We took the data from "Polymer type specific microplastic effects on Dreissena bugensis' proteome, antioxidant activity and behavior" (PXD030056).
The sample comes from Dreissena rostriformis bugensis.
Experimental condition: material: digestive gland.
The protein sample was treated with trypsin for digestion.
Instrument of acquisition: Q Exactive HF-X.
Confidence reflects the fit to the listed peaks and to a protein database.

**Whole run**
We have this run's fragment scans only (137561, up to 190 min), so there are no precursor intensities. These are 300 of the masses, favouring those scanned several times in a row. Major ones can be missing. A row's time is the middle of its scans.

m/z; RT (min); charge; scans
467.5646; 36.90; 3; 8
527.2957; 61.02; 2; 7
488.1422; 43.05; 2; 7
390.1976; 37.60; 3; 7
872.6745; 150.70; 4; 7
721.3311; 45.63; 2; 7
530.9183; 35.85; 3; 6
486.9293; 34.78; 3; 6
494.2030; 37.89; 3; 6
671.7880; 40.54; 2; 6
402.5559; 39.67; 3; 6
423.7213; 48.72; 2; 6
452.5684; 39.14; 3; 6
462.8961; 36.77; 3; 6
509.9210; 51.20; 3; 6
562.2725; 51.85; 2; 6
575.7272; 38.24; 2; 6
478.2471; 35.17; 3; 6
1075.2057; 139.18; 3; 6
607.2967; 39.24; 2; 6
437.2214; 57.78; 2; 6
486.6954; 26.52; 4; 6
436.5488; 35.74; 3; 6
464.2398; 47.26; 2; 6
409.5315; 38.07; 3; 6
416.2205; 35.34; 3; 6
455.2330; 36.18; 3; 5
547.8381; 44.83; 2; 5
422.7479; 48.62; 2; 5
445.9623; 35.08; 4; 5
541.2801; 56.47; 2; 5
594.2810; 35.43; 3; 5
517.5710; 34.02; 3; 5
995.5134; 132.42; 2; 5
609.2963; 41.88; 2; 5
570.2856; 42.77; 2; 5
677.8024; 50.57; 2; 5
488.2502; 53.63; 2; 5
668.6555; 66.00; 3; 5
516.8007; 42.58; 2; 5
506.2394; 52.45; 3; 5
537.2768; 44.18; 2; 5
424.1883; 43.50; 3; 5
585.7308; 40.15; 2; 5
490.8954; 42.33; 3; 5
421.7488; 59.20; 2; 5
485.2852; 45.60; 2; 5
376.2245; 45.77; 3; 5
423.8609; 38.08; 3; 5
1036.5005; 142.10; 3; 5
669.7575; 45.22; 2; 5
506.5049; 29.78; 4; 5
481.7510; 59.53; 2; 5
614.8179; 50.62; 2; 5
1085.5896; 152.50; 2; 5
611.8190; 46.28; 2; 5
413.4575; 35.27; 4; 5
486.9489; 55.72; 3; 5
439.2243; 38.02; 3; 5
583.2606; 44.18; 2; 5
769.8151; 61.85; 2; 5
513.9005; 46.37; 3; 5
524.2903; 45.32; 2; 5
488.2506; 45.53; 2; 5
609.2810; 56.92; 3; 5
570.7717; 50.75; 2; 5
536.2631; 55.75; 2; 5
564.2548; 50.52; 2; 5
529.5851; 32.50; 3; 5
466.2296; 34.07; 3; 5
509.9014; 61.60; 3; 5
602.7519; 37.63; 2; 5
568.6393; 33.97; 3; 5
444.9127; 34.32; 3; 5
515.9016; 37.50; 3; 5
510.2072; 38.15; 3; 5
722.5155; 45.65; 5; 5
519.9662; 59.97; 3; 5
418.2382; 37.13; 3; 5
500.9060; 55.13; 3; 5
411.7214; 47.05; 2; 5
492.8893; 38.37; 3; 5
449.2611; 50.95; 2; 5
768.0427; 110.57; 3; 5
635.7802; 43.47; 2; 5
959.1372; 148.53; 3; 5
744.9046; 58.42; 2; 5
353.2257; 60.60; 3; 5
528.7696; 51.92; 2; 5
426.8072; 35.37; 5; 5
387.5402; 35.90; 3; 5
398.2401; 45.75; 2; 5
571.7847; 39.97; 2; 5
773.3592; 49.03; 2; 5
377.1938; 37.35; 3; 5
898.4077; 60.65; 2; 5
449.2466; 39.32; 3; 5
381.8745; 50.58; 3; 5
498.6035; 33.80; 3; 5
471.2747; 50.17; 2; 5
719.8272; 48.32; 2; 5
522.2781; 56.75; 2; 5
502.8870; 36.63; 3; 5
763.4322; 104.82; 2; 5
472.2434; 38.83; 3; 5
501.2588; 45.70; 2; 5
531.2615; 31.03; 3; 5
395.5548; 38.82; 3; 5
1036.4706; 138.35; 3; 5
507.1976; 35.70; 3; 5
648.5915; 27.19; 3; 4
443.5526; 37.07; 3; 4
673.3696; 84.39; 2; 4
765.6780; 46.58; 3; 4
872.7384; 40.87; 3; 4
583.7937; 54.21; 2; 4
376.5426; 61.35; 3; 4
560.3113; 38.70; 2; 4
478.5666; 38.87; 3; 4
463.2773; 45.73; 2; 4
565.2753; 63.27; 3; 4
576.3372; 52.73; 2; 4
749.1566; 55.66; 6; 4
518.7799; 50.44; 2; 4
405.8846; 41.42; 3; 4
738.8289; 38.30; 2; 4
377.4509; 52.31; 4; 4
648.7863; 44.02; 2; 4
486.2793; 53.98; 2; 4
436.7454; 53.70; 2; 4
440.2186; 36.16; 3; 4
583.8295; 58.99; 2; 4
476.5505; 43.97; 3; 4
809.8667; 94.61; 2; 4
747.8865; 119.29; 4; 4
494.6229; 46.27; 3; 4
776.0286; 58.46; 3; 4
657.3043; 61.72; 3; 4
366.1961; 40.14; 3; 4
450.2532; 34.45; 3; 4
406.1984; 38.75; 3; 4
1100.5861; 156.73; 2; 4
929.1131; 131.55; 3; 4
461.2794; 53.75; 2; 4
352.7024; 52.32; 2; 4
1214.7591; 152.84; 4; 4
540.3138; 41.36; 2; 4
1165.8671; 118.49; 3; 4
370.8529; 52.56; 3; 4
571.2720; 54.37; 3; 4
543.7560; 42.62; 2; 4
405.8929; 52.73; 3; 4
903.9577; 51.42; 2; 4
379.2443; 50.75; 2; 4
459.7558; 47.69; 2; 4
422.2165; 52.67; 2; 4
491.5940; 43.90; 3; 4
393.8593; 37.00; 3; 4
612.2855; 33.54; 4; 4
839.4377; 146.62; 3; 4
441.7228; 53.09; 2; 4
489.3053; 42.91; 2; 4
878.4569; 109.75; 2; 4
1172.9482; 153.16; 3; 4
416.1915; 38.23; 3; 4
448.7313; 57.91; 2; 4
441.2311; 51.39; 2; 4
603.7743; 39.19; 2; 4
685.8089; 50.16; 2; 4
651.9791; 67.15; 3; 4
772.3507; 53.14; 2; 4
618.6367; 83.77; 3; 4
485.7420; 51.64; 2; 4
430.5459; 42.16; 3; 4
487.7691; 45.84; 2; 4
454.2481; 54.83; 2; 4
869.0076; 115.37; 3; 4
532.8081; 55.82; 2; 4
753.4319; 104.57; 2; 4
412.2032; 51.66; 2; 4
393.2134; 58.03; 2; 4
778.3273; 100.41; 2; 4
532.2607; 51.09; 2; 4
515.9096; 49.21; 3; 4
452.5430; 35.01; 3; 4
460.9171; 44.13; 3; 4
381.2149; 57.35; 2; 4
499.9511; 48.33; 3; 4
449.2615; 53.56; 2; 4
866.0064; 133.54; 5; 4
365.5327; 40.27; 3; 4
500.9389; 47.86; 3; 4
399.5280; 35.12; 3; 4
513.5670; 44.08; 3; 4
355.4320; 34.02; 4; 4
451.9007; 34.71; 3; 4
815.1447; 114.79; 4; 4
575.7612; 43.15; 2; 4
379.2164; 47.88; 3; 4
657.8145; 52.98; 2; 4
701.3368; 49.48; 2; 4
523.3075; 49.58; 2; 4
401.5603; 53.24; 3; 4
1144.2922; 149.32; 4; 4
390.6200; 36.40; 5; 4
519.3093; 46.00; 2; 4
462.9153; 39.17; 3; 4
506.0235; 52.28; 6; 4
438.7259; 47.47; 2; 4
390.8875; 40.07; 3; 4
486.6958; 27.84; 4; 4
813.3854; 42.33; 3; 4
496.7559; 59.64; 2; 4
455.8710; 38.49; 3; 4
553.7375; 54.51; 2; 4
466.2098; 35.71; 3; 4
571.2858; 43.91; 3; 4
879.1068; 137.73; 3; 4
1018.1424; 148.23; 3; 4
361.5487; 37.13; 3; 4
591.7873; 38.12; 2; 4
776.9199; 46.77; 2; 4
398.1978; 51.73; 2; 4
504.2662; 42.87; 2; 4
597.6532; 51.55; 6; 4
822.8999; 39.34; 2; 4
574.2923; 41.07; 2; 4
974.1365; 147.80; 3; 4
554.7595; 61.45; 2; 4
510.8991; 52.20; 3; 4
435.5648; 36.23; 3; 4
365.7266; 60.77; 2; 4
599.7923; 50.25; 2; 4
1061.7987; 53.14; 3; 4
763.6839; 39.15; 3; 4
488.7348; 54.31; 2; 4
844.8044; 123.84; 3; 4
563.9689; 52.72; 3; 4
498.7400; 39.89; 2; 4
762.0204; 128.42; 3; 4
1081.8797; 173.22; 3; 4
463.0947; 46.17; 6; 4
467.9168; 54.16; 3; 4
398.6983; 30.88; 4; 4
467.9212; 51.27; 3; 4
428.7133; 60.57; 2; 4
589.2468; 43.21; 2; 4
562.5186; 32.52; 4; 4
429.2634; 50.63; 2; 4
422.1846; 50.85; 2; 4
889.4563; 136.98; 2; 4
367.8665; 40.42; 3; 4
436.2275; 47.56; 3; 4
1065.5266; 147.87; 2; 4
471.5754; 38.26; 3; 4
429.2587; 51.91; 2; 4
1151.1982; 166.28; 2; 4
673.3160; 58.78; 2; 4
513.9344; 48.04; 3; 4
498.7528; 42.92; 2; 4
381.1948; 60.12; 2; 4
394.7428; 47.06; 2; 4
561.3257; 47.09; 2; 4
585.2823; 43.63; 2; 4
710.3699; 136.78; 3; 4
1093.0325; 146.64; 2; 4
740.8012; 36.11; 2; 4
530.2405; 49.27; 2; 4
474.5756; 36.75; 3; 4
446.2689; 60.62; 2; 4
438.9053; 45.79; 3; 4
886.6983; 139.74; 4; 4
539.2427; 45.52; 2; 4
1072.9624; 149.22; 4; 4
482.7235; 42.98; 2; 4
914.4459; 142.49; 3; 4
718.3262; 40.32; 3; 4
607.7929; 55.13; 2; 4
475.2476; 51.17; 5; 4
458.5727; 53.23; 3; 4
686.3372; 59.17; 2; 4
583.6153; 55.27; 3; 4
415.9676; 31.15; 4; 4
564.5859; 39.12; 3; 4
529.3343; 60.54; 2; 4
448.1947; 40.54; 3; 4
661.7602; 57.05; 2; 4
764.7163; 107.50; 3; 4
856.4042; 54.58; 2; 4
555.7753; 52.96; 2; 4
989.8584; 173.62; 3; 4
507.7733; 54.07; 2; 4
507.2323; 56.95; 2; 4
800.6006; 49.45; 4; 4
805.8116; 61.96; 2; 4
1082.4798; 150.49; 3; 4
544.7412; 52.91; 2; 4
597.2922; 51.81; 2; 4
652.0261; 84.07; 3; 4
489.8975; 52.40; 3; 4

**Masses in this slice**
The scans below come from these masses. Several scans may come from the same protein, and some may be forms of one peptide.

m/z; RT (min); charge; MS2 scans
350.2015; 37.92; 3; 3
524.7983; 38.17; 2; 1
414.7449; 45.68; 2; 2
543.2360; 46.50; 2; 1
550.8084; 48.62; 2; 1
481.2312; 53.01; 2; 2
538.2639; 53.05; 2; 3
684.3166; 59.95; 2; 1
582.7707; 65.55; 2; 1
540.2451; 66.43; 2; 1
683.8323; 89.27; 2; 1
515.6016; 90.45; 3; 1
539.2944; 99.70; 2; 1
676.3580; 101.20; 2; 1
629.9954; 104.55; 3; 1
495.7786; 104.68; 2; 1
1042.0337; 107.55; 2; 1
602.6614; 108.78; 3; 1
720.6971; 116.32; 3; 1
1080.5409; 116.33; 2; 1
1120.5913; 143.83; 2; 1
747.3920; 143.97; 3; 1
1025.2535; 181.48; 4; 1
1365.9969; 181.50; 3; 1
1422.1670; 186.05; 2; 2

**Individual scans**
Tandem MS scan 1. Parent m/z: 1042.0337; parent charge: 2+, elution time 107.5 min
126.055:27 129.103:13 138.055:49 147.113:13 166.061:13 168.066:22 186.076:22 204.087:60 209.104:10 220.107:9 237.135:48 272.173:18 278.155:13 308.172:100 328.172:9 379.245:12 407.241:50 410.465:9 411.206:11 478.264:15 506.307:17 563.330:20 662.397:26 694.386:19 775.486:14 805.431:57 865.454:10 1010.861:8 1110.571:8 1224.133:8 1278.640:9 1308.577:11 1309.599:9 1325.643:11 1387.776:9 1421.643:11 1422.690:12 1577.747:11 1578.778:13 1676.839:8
Top hit: VHAVVGVLGDDTDPMVTVMK, probability 0.99
Protein: AAA+ ATPase domain-containing protein (DPMN_071400, A0A9D3Z281, Dreissena polymorpha)
What each peak is: 129.103 (y1-18) | 147.113 (y1) | 209.104 (int HA) | 237.135 (b2) | 278.155 (y2) | 308.172 (b3) | 328.172 (int PMV) | 379.245 (a4) | 407.241 (b4) | 478.264 (y4) | 506.307 (b5) | 563.330 (b6) | 662.397 (b7) | 775.486 (b8) | 805.431 (y7) | 1278.640 (b13) | 1308.577 (y12) | 1421.643 (y13) | 1577.747 (y15) | 1676.839 (y16)

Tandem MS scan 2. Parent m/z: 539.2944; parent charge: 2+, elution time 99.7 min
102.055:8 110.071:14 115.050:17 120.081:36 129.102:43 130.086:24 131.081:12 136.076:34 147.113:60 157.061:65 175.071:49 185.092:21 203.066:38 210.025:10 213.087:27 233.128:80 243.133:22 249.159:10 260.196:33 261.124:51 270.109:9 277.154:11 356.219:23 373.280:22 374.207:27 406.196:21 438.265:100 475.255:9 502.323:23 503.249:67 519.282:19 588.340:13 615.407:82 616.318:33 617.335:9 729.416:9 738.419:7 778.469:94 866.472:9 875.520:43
Top hit: SDPYLEILK, probability 0.99
Protein: Copine-3 (DPMN_171158, A0A9D4E171, Dreissena polymorpha)
What each peak is: 102.055 (E immonium) | 129.102 (y1-18) | 130.086 (y1-17) | 136.076 (Y immonium) | 147.113 (y1) | 175.071 (a2) | 185.092 (int DP-28) | 203.066 (b2) | 213.087 (int DP) | 233.128 (int PY-28) | 243.133 (int LE) | 249.159 (int YL-28) | 260.196 (y2) | 261.124 (int PY) | 277.154 (int YL) | 356.219 (int LEI) | 373.280 (y3) | 374.207 (int PYL) | 406.196 (int YLE) | 438.265 (y7(2+)) | 502.323 (y4) | 503.249 (int PYLE) | 519.282 (int YLEI) | 615.407 (y5) | 729.416 (int PYLEIL) | 778.469 (y6) | 875.520 (y7)

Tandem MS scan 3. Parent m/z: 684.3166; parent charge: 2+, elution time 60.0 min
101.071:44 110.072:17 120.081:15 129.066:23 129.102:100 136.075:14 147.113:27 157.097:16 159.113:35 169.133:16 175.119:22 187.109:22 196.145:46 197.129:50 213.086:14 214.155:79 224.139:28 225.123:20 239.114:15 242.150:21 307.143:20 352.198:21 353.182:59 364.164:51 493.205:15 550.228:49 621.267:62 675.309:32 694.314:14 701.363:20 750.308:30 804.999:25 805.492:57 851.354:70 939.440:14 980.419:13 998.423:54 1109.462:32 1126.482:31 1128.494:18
Top hit: QIQFTEAGDQCK, probability 0.99
Protein: Adenylate kinase (DPMN_015309, A0A9D4NCE4, Dreissena polymorpha)
What each peak is: 101.071 (a1) | 120.081 (F immonium) | 129.066 (int AG) | 129.102 (y1-18) | 147.113 (y1) | 214.155 (a2) | 224.139 (b2-18) | 225.123 (b2-17) | 242.150 (b2) | 352.198 (b3-18) | 353.182 (b3-17) | 493.205 (y4) | 550.228 (y5) | 621.267 (y6) | 675.309 (p-18(2+)) | 750.308 (y7) | 851.354 (y8) | 980.419 (y9-18) | 998.423 (y9) | 1109.462 (y10-17) | 1126.482 (y10)

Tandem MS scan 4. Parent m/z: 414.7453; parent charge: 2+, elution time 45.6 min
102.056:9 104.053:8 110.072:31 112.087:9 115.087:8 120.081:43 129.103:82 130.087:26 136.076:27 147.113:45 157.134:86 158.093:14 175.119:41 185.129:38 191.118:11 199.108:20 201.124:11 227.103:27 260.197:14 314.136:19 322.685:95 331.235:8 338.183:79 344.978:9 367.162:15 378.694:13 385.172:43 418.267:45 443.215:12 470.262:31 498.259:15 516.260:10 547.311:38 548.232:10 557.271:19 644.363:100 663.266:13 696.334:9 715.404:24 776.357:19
Top hit: IAPESALK, probability 0.98
Protein: EF-hand domain-containing protein (DPMN_154552, A0A9D4FNP6, Dreissena polymorpha)
What each peak is: 102.056 (E immonium) | 129.103 (y1-18) | 130.087 (y1-17) | 147.113 (y1) | 157.134 (a2) | 185.129 (b2) | 199.108 (int PE-28) | 201.124 (y4-17(2+)) | 227.103 (int PE) | 260.197 (y2) | 314.136 (int PES) | 322.685 (y6(2+)) | 331.235 (y3) | 385.172 (int APES) | 418.267 (y4) | 470.262 (a5) | 498.259 (b5) | 547.311 (y5) | 644.363 (y6) | 715.404 (y7)

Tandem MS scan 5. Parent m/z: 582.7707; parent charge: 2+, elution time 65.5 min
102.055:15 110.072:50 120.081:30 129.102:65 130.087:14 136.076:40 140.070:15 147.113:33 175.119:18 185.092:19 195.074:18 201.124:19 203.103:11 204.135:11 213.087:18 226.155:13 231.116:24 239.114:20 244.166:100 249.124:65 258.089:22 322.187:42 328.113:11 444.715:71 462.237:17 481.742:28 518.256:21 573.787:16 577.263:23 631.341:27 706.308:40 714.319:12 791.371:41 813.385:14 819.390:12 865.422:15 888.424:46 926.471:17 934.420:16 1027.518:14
Top hit: EFPC[Carbamidomethyl]INQEK, probability 0.99
Protein: Copine-3 (DPMN_171158, A0A9D4E171, Dreissena polymorpha)
What each peak is: 102.055 (a1) | 120.081 (F immonium) | 129.102 (y1-18) | 130.087 (y1-17) | 147.113 (y1) | 249.124 (a2) | 444.715 (y7(2+)) | 518.256 (y4) | 631.341 (y5) | 791.371 (y6) | 888.424 (y7)

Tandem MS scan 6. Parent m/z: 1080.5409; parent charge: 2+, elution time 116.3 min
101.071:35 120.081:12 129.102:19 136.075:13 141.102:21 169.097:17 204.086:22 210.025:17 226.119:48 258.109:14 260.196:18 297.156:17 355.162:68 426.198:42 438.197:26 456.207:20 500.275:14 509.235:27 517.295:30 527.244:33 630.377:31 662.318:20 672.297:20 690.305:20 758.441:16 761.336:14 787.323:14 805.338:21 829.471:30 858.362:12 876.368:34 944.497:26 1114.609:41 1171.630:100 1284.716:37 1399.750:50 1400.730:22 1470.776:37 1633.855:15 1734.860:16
Top hit: APQETYADIGGLDAQIQEIK, probability 0.99
Protein: AAA+ ATPase domain-containing protein (DPMN_071400, A0A9D3Z281, Dreissena polymorpha)
What each peak is: 101.071 (Q immonium) | 129.102 (y1-18) | 136.075 (Y immonium) | 141.102 (a2) | 169.097 (b2) | 226.119 (int PQ) | 258.109 (int QE) | 260.196 (y2) | 297.156 (b3) | 355.162 (int PQE) | 426.198 (b4) | 456.207 (int PQET) | 500.275 (y4-17) | 509.235 (b5-18) | 517.295 (y4) | 527.244 (b5) | 630.377 (y5) | 662.318 (a6) | 672.297 (b6-18) | 690.305 (b6) | 758.441 (y6) | 761.336 (b7) | 829.471 (y7) | 858.362 (b8-18) | 876.368 (b8) | 944.497 (y8) | 1114.609 (y10) | 1171.630 (y11) | 1284.716 (y12) | 1399.750 (y13) | 1470.776 (y14) | 1633.855 (y15) | 1734.860 (y16)

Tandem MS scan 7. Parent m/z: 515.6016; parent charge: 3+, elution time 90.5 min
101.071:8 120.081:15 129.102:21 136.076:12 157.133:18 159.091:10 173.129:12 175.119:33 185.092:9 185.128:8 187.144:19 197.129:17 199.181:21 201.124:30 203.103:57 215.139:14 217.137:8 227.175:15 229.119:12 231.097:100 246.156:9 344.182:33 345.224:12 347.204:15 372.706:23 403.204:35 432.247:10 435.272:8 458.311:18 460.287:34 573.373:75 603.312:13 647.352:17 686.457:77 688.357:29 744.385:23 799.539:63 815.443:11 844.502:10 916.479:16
Top hit: NKDGTIDIDDLVAR, probability 0.90
Protein: EF-hand domain-containing protein (DPMN_154552, A0A9D4FNP6, Dreissena polymorpha)
What each peak is: 175.119 (y1) | 246.156 (y2) | 345.224 (y3) | 458.311 (y4) | 688.357 (y6) | 916.479 (y8)
Further peaks fit a co-eluting peptide: TEIIILATR (2+), giving 231.097 (b2) | 344.182 (b3) | 347.204 (y3) | 460.287 (y4) | 573.373 (y5) | 686.457 (y6) | 799.539 (y7)

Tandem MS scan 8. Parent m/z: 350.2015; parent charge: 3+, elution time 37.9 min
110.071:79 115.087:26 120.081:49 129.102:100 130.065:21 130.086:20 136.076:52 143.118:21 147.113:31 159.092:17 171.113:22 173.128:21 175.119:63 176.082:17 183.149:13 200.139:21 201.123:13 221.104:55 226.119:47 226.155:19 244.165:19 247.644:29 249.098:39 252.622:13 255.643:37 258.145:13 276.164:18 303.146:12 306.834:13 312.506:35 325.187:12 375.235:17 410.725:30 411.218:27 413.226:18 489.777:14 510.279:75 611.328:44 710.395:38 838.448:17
Top hit: LPQVTPHTR, probability 0.99
Protein: AAA+ ATPase domain-containing protein (DPMN_071400, A0A9D3Z281, Dreissena polymorpha)
What each peak is: 110.071 (H immonium) | 175.119 (y1) | 183.149 (a2) | 255.643 (y4(2+)) | 276.164 (y2) | 312.506 (y8(3+)) | 325.187 (int PQV) | 410.725 (y7-18(2+)) | 411.218 (y7-17(2+)) | 413.226 (y3) | 510.279 (y4) | 611.328 (y5) | 710.395 (y6) | 838.448 (y7)

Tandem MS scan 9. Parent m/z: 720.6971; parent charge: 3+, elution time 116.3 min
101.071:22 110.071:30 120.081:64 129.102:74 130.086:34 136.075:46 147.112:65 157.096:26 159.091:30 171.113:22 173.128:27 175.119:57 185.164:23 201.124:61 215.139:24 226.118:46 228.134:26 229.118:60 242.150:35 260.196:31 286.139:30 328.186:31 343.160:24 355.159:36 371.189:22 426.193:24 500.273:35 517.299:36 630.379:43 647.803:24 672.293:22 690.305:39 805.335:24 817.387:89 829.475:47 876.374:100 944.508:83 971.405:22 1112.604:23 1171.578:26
The same neutral mass as scan 6, in a different charge state and at about the same time. Recurring here: that scan's b4, b6, b8, y2, y4, y5, y7 and y8.
Top hit: APQETYADIGGLDAQIQEIK, probability 0.90
Protein: AAA+ ATPase domain-containing protein (DPMN_071400, A0A9D3Z281, Dreissena polymorpha)
What each peak is: 101.071 (Q immonium) | 129.102 (y1-18) | 130.086 (y1-17) | 136.075 (Y immonium) | 147.112 (y1) | 228.134 (int IGG) | 260.196 (y2) | 286.139 (int DIG) | 343.160 (int DIGG) | 355.159 (int PQE) | 371.189 (int IQE) | 426.193 (b4) | 500.273 (y4-17) | 517.299 (y4) | 630.379 (y5) | 672.293 (b6-18) | 690.305 (b6) | 829.475 (y7) | 876.374 (b8) | 944.508 (y8)

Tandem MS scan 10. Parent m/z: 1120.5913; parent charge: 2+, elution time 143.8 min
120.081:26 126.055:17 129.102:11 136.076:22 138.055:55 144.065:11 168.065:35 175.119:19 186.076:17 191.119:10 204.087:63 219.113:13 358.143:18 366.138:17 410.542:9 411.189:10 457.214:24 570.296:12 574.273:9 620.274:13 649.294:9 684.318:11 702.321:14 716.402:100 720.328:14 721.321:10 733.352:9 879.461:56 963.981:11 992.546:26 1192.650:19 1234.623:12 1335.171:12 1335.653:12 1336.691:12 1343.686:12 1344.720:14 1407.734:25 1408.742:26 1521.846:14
Top hit: FAAGSSAGAISQSIIYPMEVLK, probability 0.90
Protein: EF-hand domain-containing protein (DPMN_154552, A0A9D4FNP6, Dreissena polymorpha)
What each peak is: 120.081 (F immonium) | 129.102 (y1-18) | 136.076 (Y immonium) | 191.119 (a2) | 219.113 (b2) | 358.143 (int PME) | 570.296 (int PMEVL) | 574.273 (b7-18) | 649.294 (b8) | 702.321 (b9-18) | 716.402 (y6) | 720.328 (b9) | 879.461 (y7) | 992.546 (y8) | 1192.650 (y10) | 1343.686 (b15-18) | 1407.734 (y12) | 1408.742 (y12 isotope)

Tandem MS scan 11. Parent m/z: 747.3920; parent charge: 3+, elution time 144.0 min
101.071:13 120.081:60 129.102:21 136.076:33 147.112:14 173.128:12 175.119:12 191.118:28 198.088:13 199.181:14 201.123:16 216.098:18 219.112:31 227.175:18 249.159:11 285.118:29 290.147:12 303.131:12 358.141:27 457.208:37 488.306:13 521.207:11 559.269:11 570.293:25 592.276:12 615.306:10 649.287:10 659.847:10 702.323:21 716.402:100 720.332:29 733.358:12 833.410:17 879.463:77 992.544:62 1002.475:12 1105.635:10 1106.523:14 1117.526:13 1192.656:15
The same neutral mass as scan 10, in a different charge state and at about the same time. Recurring here: scan 10's b2, b8, b9, y6, y7, y8 and y10.
Top hit: FAAGSSAGAISQSIIYPMEVLK, probability 0.99
Protein: EF-hand domain-containing protein (DPMN_154552, A0A9D4FNP6, Dreissena polymorpha)
What each peak is: 101.071 (Q immonium) | 120.081 (F immonium) | 129.102 (y1-18) | 136.076 (Y immonium) | 147.112 (y1) | 173.128 (int IS-28) | 191.118 (a2) | 198.088 (int SQ-18) | 199.181 (int II-28) | 201.123 (int IS) | 216.098 (int SQ) | 219.112 (b2) | 227.175 (int II) | 285.118 (int SQS-18) | 290.147 (b3) | 303.131 (int SQS) | 358.141 (int PME) | 457.208 (int PMEV) | 488.306 (y4) | 521.207 (int YPME) | 570.293 (int PMEVL) | 592.276 (b7) | 649.287 (b8) | 702.323 (b9-18) | 716.402 (y6) | 720.332 (b9) | 833.410 (b10) | 879.463 (y7) | 992.544 (y8) | 1105.635 (y9) | 1117.526 (b13-18) | 1192.656 (y10)

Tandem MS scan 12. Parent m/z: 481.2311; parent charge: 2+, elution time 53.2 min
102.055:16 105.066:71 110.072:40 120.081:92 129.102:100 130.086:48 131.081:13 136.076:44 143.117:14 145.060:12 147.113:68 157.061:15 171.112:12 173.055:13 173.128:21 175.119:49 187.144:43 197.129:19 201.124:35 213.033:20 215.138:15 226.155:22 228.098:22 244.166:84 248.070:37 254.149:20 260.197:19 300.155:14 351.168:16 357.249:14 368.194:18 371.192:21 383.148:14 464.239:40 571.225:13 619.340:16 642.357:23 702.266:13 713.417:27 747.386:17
Top hit: DGFNHMLK, probability 0.65
Protein: EF-hand domain-containing protein (DPMN_154552, A0A9D4FNP6, Dreissena polymorpha), if the peptide is right
What each peak is: 110.072 (H immonium) | 120.081 (F immonium) | 129.102 (y1-18) | 130.086 (y1-17) | 145.060 (a2) | 147.113 (y1) | 173.055 (b2) | 260.197 (y2) | 383.148 (int NHM) | 571.225 (b5) | 702.266 (b6)

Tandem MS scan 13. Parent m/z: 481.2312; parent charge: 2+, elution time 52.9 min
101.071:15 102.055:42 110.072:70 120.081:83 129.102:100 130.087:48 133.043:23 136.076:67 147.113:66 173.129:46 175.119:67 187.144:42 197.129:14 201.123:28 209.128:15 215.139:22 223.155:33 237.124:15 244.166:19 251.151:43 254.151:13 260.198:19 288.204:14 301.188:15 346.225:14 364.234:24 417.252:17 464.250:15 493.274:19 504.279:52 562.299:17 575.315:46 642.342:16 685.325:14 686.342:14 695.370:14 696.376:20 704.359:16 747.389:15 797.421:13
Top hit: DGFNHMLK, probability 0.60
Protein: EF-hand domain-containing protein (DPMN_154552, A0A9D4FNP6, Dreissena polymorpha), if the peptide is right
What each peak is: 110.072 (H immonium) | 120.081 (F immonium) | 129.102 (y1-18) | 130.087 (y1-17) | 147.113 (y1) | 260.198 (y2) | 642.342 (y5)
Further peaks fit a co-eluting peptide: HIIESC[Carbamidomethyl]EASLER (3+), giving 175.119 (y1) | 251.151 (b2) | 364.234 (b3) | 493.274 (b4) | 504.279 (y4) | 575.315 (y5) | 704.359 (y6)

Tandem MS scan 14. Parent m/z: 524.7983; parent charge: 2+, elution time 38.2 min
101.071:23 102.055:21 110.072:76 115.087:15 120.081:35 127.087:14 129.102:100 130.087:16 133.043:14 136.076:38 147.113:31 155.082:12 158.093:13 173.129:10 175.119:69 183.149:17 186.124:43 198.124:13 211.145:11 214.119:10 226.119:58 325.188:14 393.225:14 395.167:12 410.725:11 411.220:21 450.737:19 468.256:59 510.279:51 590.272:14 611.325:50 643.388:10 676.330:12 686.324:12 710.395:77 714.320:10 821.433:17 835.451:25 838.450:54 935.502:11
The same neutral mass as scan 8, at another charge and at about the same time. The peaks in common include scan 8's y1, y4, y5, y6 and y7.
Top hit: LPQVTPHTR, probability 0.99
Protein: AAA+ ATPase domain-containing protein (DPMN_071400, A0A9D3Z281, Dreissena polymorpha)
What each peak is: 101.071 (Q immonium) | 110.072 (H immonium) | 158.093 (y1-17) | 175.119 (y1) | 183.149 (a2) | 198.124 (int PQ-28) | 211.145 (b2) | 226.119 (int PQ) | 325.188 (int PQV) | 410.725 (y7-18(2+)) | 411.220 (y7-17(2+)) | 468.256 (y8(2+)) | 510.279 (y4) | 611.325 (y5) | 710.395 (y6) | 821.433 (y7-17) | 838.450 (y7) | 935.502 (y8)

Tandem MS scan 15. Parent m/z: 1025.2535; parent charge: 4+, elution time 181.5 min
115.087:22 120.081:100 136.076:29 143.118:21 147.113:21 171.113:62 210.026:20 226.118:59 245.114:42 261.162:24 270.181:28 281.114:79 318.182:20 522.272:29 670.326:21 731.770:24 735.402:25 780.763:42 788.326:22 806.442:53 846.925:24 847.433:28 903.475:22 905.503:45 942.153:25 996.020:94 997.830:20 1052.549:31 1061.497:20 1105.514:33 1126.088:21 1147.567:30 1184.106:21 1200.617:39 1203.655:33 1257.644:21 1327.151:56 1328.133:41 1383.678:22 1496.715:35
Top hit: VAVYDLDNNTPQLGDDDFLGQIEC[Carbamidomethyl]SLGQIVAGRPFMK as its M+2 isotope, probability 0.85
Protein: Copine-3 (DPMN_171158, A0A9D4E171, Dreissena polymorpha)
What each peak is: 120.081 (F immonium) | 136.076 (Y immonium) | 143.118 (a2) | 147.113 (y1) | 171.113 (b2) | 226.118 (int PQ) | 261.162 (int FL) | 270.181 (b3) | 318.182 (int FLG) | 522.272 (y4) | 735.402 (y6) | 806.442 (y7) | 846.925 (y15(2+)) | 847.433 (y15(2+) isotope) | 903.475 (y16(2+)) | 905.503 (y8) | 996.020 (y18(2+)) | 997.830 (y27(3+)) | 1052.549 (y19(2+)) | 1105.514 (b10) | 1126.088 (y20(2+)) | 1203.655 (y11) | 1327.151 (y24(2+)) | 1383.678 (y25(2+))

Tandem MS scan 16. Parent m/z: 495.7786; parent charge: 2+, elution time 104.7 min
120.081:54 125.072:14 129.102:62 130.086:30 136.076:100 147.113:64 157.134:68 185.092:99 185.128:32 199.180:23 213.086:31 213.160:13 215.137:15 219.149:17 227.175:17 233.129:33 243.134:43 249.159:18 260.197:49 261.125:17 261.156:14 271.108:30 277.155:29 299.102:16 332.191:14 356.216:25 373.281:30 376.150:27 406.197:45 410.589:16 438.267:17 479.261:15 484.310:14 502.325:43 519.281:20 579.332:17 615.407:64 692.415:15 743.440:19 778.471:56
Compared with scan 2, the neutral mass is about 87.03 Da lighter. Shared peaks include that scan's y1, y2, y3, y4, y5, y6 and y7(2+).
Top hit: DPYLEILK, probability 0.99
Protein: Copine-3 (DPMN_171158, A0A9D4E171, Dreissena polymorpha)
What each peak is: 129.102 (y1-18) | 130.086 (y1-17) | 136.076 (Y immonium) | 147.113 (y1) | 185.092 (a2) | 199.180 (int IL-28) | 213.086 (b2) | 215.137 (int LE-28) | 227.175 (int IL) | 233.129 (int PY-28) | 243.134 (int LE) | 249.159 (int YL-28) | 260.197 (y2) | 261.125 (int PY) | 277.155 (int YL) | 356.216 (int LEI) | 373.281 (y3) | 376.150 (b3) | 406.197 (int YLE) | 438.267 (y7(2+)) | 484.310 (y4-18) | 502.325 (y4) | 519.281 (int YLEI) | 615.407 (y5) | 778.471 (y6)

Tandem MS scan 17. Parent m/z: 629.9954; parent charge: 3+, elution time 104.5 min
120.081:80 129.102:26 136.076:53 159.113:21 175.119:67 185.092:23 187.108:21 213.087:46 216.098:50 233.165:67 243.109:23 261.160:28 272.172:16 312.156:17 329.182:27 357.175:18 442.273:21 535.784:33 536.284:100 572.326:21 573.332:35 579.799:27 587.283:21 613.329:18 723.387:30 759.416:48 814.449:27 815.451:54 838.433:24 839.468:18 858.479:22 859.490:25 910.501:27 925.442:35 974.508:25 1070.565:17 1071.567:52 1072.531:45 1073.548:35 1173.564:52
Top hit: IFGQGLVTFSDGSHGLPR, probability 0.99
Protein: MORN repeat-containing protein 4 (DPMN_080496, A0A9D3YV58, Dreissena polymorpha)
What each peak is: 120.081 (F immonium) | 175.119 (y1) | 233.165 (a2) | 243.109 (int GQG) | 261.160 (b2) | 272.172 (y2) | 442.273 (y4) | 587.283 (y11(2+)) | 723.387 (y7) | 838.433 (y8) | 925.442 (y9) | 1072.531 (y10) | 1173.564 (y11)

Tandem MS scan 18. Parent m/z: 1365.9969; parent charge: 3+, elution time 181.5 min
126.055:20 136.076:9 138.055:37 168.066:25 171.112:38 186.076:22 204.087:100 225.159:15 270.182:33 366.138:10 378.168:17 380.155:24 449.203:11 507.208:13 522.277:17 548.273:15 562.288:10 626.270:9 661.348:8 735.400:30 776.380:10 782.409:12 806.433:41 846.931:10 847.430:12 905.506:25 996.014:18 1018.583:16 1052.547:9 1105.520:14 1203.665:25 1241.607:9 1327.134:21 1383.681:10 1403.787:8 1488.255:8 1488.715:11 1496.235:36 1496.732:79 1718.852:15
Top hit: VAVYDLDNNTPQLGDDDFLGQIEC[Carbamidomethyl]SLGQIVAGRPFMK, probability 0.99
Protein: Copine-3 (DPMN_171158, A0A9D4E171, Dreissena polymorpha)
What each peak is: 136.076 (Y immonium) | 171.112 (b2) | 270.182 (b3) | 378.168 (int VYD) | 449.203 (int AVYD) | 507.208 (int YDLD) | 522.277 (y4) | 548.273 (b5) | 661.348 (b6) | 735.400 (y6) | 776.380 (b7) | 782.409 (y14(2+)) | 806.433 (y7) | 846.931 (y15(2+)) | 847.430 (y15(2+) isotope) | 905.506 (y8) | 996.014 (y18(2+)) | 1018.583 (y9) | 1052.547 (y19(2+)) | 1105.520 (b10) | 1203.665 (y11) | 1327.134 (y24(2+)) | 1383.681 (y25(2+)) | 1403.787 (y13) | 1496.235 (y27(2+)) | 1496.732 (y27(2+) isotope)

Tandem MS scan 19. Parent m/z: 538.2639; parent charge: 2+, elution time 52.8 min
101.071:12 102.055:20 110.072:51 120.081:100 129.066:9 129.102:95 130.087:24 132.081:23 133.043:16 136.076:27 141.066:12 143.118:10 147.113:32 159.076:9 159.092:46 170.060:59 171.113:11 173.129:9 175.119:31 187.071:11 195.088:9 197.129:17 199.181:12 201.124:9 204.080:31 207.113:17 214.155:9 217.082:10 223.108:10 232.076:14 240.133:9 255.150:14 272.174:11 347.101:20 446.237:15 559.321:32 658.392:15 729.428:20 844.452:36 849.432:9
Top hit: C[Carbamidomethyl]ADAVLAAER, probability 0.99
Protein: MORN repeat-containing protein 4 (DPMN_080496, A0A9D3YV58, Dreissena polymorpha)
What each peak is: 102.055 (E immonium) | 133.043 (a1) | 175.119 (y1) | 204.080 (a2) | 232.076 (b2) | 347.101 (b3) | 446.237 (y4) | 559.321 (y5) | 658.392 (y6) | 729.428 (y7) | 844.452 (y8)

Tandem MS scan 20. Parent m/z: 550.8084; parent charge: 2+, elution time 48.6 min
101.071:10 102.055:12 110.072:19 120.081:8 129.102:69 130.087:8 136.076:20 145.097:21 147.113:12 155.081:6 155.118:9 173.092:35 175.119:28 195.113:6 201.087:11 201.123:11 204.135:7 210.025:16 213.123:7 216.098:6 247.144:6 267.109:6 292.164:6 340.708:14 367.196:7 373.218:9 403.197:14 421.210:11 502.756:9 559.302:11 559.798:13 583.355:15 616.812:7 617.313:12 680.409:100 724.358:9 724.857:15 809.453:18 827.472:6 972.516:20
Top hit: KYEPPIPTR, probability 0.99
Protein: AAA+ ATPase domain-containing protein (DPMN_071400, A0A9D3Z281, Dreissena polymorpha)
What each peak is: 102.055 (E immonium) | 136.076 (Y immonium) | 175.119 (y1) | 195.113 (int PP) | 292.164 (b2) | 340.708 (y6(2+)) | 373.218 (y3) | 403.197 (b3-18) | 421.210 (b3) | 583.355 (y5) | 680.409 (y6) | 809.453 (y7) | 972.516 (y8)

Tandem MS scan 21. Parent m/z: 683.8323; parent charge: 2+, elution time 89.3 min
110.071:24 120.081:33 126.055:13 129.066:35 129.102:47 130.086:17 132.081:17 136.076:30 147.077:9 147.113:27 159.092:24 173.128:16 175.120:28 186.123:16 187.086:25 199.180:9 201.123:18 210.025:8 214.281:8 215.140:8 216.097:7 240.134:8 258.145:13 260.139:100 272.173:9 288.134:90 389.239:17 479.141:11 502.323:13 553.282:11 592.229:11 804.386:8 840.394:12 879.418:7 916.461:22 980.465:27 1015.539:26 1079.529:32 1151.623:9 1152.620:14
Top hit: unassigned

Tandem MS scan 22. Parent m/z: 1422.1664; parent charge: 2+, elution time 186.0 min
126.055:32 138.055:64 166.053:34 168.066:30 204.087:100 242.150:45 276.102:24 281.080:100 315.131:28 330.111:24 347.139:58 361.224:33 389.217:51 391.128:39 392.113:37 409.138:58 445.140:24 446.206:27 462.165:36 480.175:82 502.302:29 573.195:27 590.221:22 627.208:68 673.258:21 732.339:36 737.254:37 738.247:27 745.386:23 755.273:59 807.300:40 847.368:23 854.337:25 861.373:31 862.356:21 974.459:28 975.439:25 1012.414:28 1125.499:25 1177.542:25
Top hit: no peptide assigned

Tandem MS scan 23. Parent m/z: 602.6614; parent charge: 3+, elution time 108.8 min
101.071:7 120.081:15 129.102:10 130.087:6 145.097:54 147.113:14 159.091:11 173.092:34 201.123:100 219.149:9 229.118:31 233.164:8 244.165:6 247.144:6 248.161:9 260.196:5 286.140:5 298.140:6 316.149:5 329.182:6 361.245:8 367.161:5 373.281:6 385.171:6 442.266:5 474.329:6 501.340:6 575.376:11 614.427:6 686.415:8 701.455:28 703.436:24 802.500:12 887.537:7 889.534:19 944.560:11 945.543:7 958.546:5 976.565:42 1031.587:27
Top hit: VFAVDLSDTGISKDLPK as its M+1 isotope, probability 0.75; or VTDM[Oxidation]DEGVQIKVTILK as its M+1 isotope, probability 0.10
Protein: Adenylate kinase (DPMN_015309, A0A9D4NCE4, Dreissena polymorpha), if the peptide is right
What each peak is (best match): 120.081 (F immonium) | 129.102 (y1-18) | 130.087 (y1-17) | 147.113 (y1) | 219.149 (a2) | 244.165 (y2) | 247.144 (b2) | 958.546 (y9)

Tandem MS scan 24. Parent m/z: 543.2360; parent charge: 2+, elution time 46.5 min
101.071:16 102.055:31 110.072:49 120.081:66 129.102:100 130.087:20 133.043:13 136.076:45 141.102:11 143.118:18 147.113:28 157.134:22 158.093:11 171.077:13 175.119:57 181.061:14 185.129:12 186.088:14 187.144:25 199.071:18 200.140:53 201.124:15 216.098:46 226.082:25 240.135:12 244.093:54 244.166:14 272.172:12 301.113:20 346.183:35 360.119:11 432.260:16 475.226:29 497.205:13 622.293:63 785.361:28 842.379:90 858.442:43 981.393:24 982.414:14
Top hit: NEGYFEGNR, probability 0.99
Protein: MORN repeat-containing protein 4 (DPMN_080496, A0A9D3YV58, Dreissena polymorpha)
What each peak is: 102.055 (E immonium) | 120.081 (F immonium) | 136.076 (Y immonium) | 158.093 (y1-17) | 175.119 (y1) | 216.098 (a2) | 226.082 (b2-18) | 244.093 (b2) | 301.113 (b3) | 346.183 (y3) | 475.226 (y4) | 497.205 (int EGYF) | 622.293 (y5) | 785.361 (y6) | 842.379 (y7)

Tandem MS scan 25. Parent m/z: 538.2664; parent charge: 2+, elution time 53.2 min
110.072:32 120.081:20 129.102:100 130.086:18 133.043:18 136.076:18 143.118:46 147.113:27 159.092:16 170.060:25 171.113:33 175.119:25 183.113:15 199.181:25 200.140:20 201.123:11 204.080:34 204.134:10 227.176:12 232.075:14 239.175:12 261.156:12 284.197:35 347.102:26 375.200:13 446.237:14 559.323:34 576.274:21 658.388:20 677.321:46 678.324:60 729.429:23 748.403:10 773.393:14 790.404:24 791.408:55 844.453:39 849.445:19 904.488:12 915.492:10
The same precursor as scan 19 and at about the same time. The peaks in common include scan 19's b2, b3, y1, y4, y5, y6, y7 and y8.
Top hit: C[Carbamidomethyl]ADAVLAAER, probability 0.90
Protein: MORN repeat-containing protein 4 (DPMN_080496, A0A9D3YV58, Dreissena polymorpha)
What each peak is: 133.043 (a1) | 175.119 (y1) | 204.080 (a2) | 232.075 (b2) | 347.102 (b3) | 375.200 (y3) | 446.237 (y4) | 559.323 (y5) | 658.388 (y6) | 729.429 (y7) | 844.453 (y8) | 915.492 (y9)
Further peaks fit a co-eluting peptide: GLILTSNNNK (2+), giving 147.113 (y1) | 171.113 (b2) | 261.156 (y2) | 284.197 (b3) | 576.274 (y5) | 677.321 (y6) | 790.404 (y7)

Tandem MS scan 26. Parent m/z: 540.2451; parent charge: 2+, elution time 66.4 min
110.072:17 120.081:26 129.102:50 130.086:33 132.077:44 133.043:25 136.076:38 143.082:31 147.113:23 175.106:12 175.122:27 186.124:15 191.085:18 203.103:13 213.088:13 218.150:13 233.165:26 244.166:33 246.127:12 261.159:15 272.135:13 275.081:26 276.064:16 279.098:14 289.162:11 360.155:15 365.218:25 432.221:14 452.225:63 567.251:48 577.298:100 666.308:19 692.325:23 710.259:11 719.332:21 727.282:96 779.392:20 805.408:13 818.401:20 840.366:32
Top hit: NC[Carbamidomethyl]LDPDFAK, probability 0.99
Protein: Copine-3 (DPMN_171158, A0A9D4E171, Dreissena polymorpha)
What each peak is: 120.081 (F immonium) | 129.102 (y1-18) | 130.086 (y1-17) | 133.043 (C(cam) immonium) | 147.113 (y1) | 218.150 (y2) | 275.081 (b2) | 360.155 (int PDF) | 365.218 (y3) | 577.298 (y5) | 692.325 (y6) | 805.408 (y7)

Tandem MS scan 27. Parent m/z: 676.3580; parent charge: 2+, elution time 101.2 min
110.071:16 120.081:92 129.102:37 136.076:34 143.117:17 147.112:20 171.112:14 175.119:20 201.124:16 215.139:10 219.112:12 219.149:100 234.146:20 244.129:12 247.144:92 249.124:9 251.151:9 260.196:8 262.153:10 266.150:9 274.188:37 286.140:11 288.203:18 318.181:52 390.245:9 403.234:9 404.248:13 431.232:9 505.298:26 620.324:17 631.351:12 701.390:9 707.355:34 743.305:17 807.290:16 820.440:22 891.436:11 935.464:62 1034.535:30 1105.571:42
Top hit: VFAVDLSDTGISK, probability 0.99
Protein: Adenylate kinase (DPMN_015309, A0A9D4NCE4, Dreissena polymorpha)
What each peak is: 120.081 (F immonium) | 129.102 (y1-18) | 143.117 (int AV-28) | 147.112 (y1) | 171.112 (int AV) | 201.124 (int LS) | 219.112 (int FA) | 219.149 (a2) | 234.146 (y2) | 247.144 (b2) | 286.140 (int AVD) | 318.181 (b3) | 404.248 (y4) | 505.298 (y5) | 620.324 (y6) | 707.355 (y7) | 820.440 (y8) | 935.464 (y9) | 1034.535 (y10) | 1105.571 (y11)

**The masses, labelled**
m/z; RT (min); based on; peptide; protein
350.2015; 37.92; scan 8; LPQVTPHTR; AAA+ ATPase domain-containing protein (A0A9D3Z281)
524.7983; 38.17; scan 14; LPQVTPHTR; AAA+ ATPase domain-containing protein (A0A9D3Z281)
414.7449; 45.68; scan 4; IAPESALK; EF-hand domain-containing protein (A0A9D4FNP6)
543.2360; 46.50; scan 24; NEGYFEGNR; MORN repeat-containing protein 4 (A0A9D3YV58)
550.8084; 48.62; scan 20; KYEPPIPTR; AAA+ ATPase domain-containing protein (A0A9D3Z281)
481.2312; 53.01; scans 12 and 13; DGFNHMLK (uncertain); EF-hand domain-containing protein (A0A9D4FNP6), if the peptide is right
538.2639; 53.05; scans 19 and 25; C[Carbamidomethyl]ADAVLAAER; MORN repeat-containing protein 4 (A0A9D3YV58)
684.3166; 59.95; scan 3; QIQFTEAGDQCK; Adenylate kinase (A0A9D4NCE4)
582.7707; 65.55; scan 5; EFPC[Carbamidomethyl]INQEK; Copine-3 (A0A9D4E171)
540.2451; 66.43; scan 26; NC[Carbamidomethyl]LDPDFAK; Copine-3 (A0A9D4E171)
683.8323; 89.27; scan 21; unknown; -
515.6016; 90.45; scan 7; NKDGTIDIDDLVAR; EF-hand domain-containing protein (A0A9D4FNP6)
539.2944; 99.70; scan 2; SDPYLEILK; Copine-3 (A0A9D4E171)
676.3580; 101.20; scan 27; VFAVDLSDTGISK; Adenylate kinase (A0A9D4NCE4)
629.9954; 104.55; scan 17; IFGQGLVTFSDGSHGLPR; MORN repeat-containing protein 4 (A0A9D3YV58)
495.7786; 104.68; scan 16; DPYLEILK; Copine-3 (A0A9D4E171)
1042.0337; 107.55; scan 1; VHAVVGVLGDDTDPMVTVMK; AAA+ ATPase domain-containing protein (A0A9D3Z281)
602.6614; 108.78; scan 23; VFAVDLSDTGISKDLPK as its M+1 isotope (uncertain); Adenylate kinase (A0A9D4NCE4), if the peptide is right
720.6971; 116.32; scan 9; APQETYADIGGLDAQIQEIK; AAA+ ATPase domain-containing protein (A0A9D3Z281)
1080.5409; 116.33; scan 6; APQETYADIGGLDAQIQEIK; AAA+ ATPase domain-containing protein (A0A9D3Z281)
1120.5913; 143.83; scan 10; FAAGSSAGAISQSIIYPMEVLK; EF-hand domain-containing protein (A0A9D4FNP6)
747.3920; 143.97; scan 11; FAAGSSAGAISQSIIYPMEVLK; EF-hand domain-containing protein (A0A9D4FNP6)
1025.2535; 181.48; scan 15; VAVYDLDNNTPQLGDDDFLGQIEC[Carbamidomethyl]SLGQIVAGRPFMK as its M+2 isotope; Copine-3 (A0A9D4E171)
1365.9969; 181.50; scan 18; VAVYDLDNNTPQLGDDDFLGQIEC[Carbamidomethyl]SLGQIVAGRPFMK; Copine-3 (A0A9D4E171)
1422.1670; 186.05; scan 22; unknown; -

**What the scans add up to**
- Scans 1, 6, 8, 9, 14 and 20: 4 peptides of AAA+ ATPase domain-containing protein (DPMN_071400, A0A9D3Z281, Dreissena polymorpha). These scans cover residues 24-32, 49-57, 156-175 and 179-198 of its 326 residues.
- Scans 2, 5, 15, 16, 18 and 26: 5 peptides of Copine-3 (DPMN_171158, A0A9D4E171, Dreissena polymorpha). These scans cover residues 53-61, 77-113, 160-168 and 245-253 of its 419 residues.
- Scans 3 and 27: 2 peptides of Adenylate kinase (DPMN_015309, A0A9D4NCE4, Dreissena polymorpha). These scans cover residues 332-344 and 354-365 of its 422 residues. Scan 23 may belong here too.
- Scans 4, 7, 10 and 11: 3 peptides of EF-hand domain-containing protein (DPMN_154552, A0A9D4FNP6, Dreissena polymorpha). These scans cover residues 27-40, 256-263 and 287-308 of its 474 residues. Scans 12 and 13 may belong here too.
- Scans 17, 19, 24 and 25: 3 peptides of MORN repeat-containing protein 4 (DPMN_080496, A0A9D3YV58, Dreissena polymorpha). These scans cover residues 92-118 and 125-134 of its 144 residues.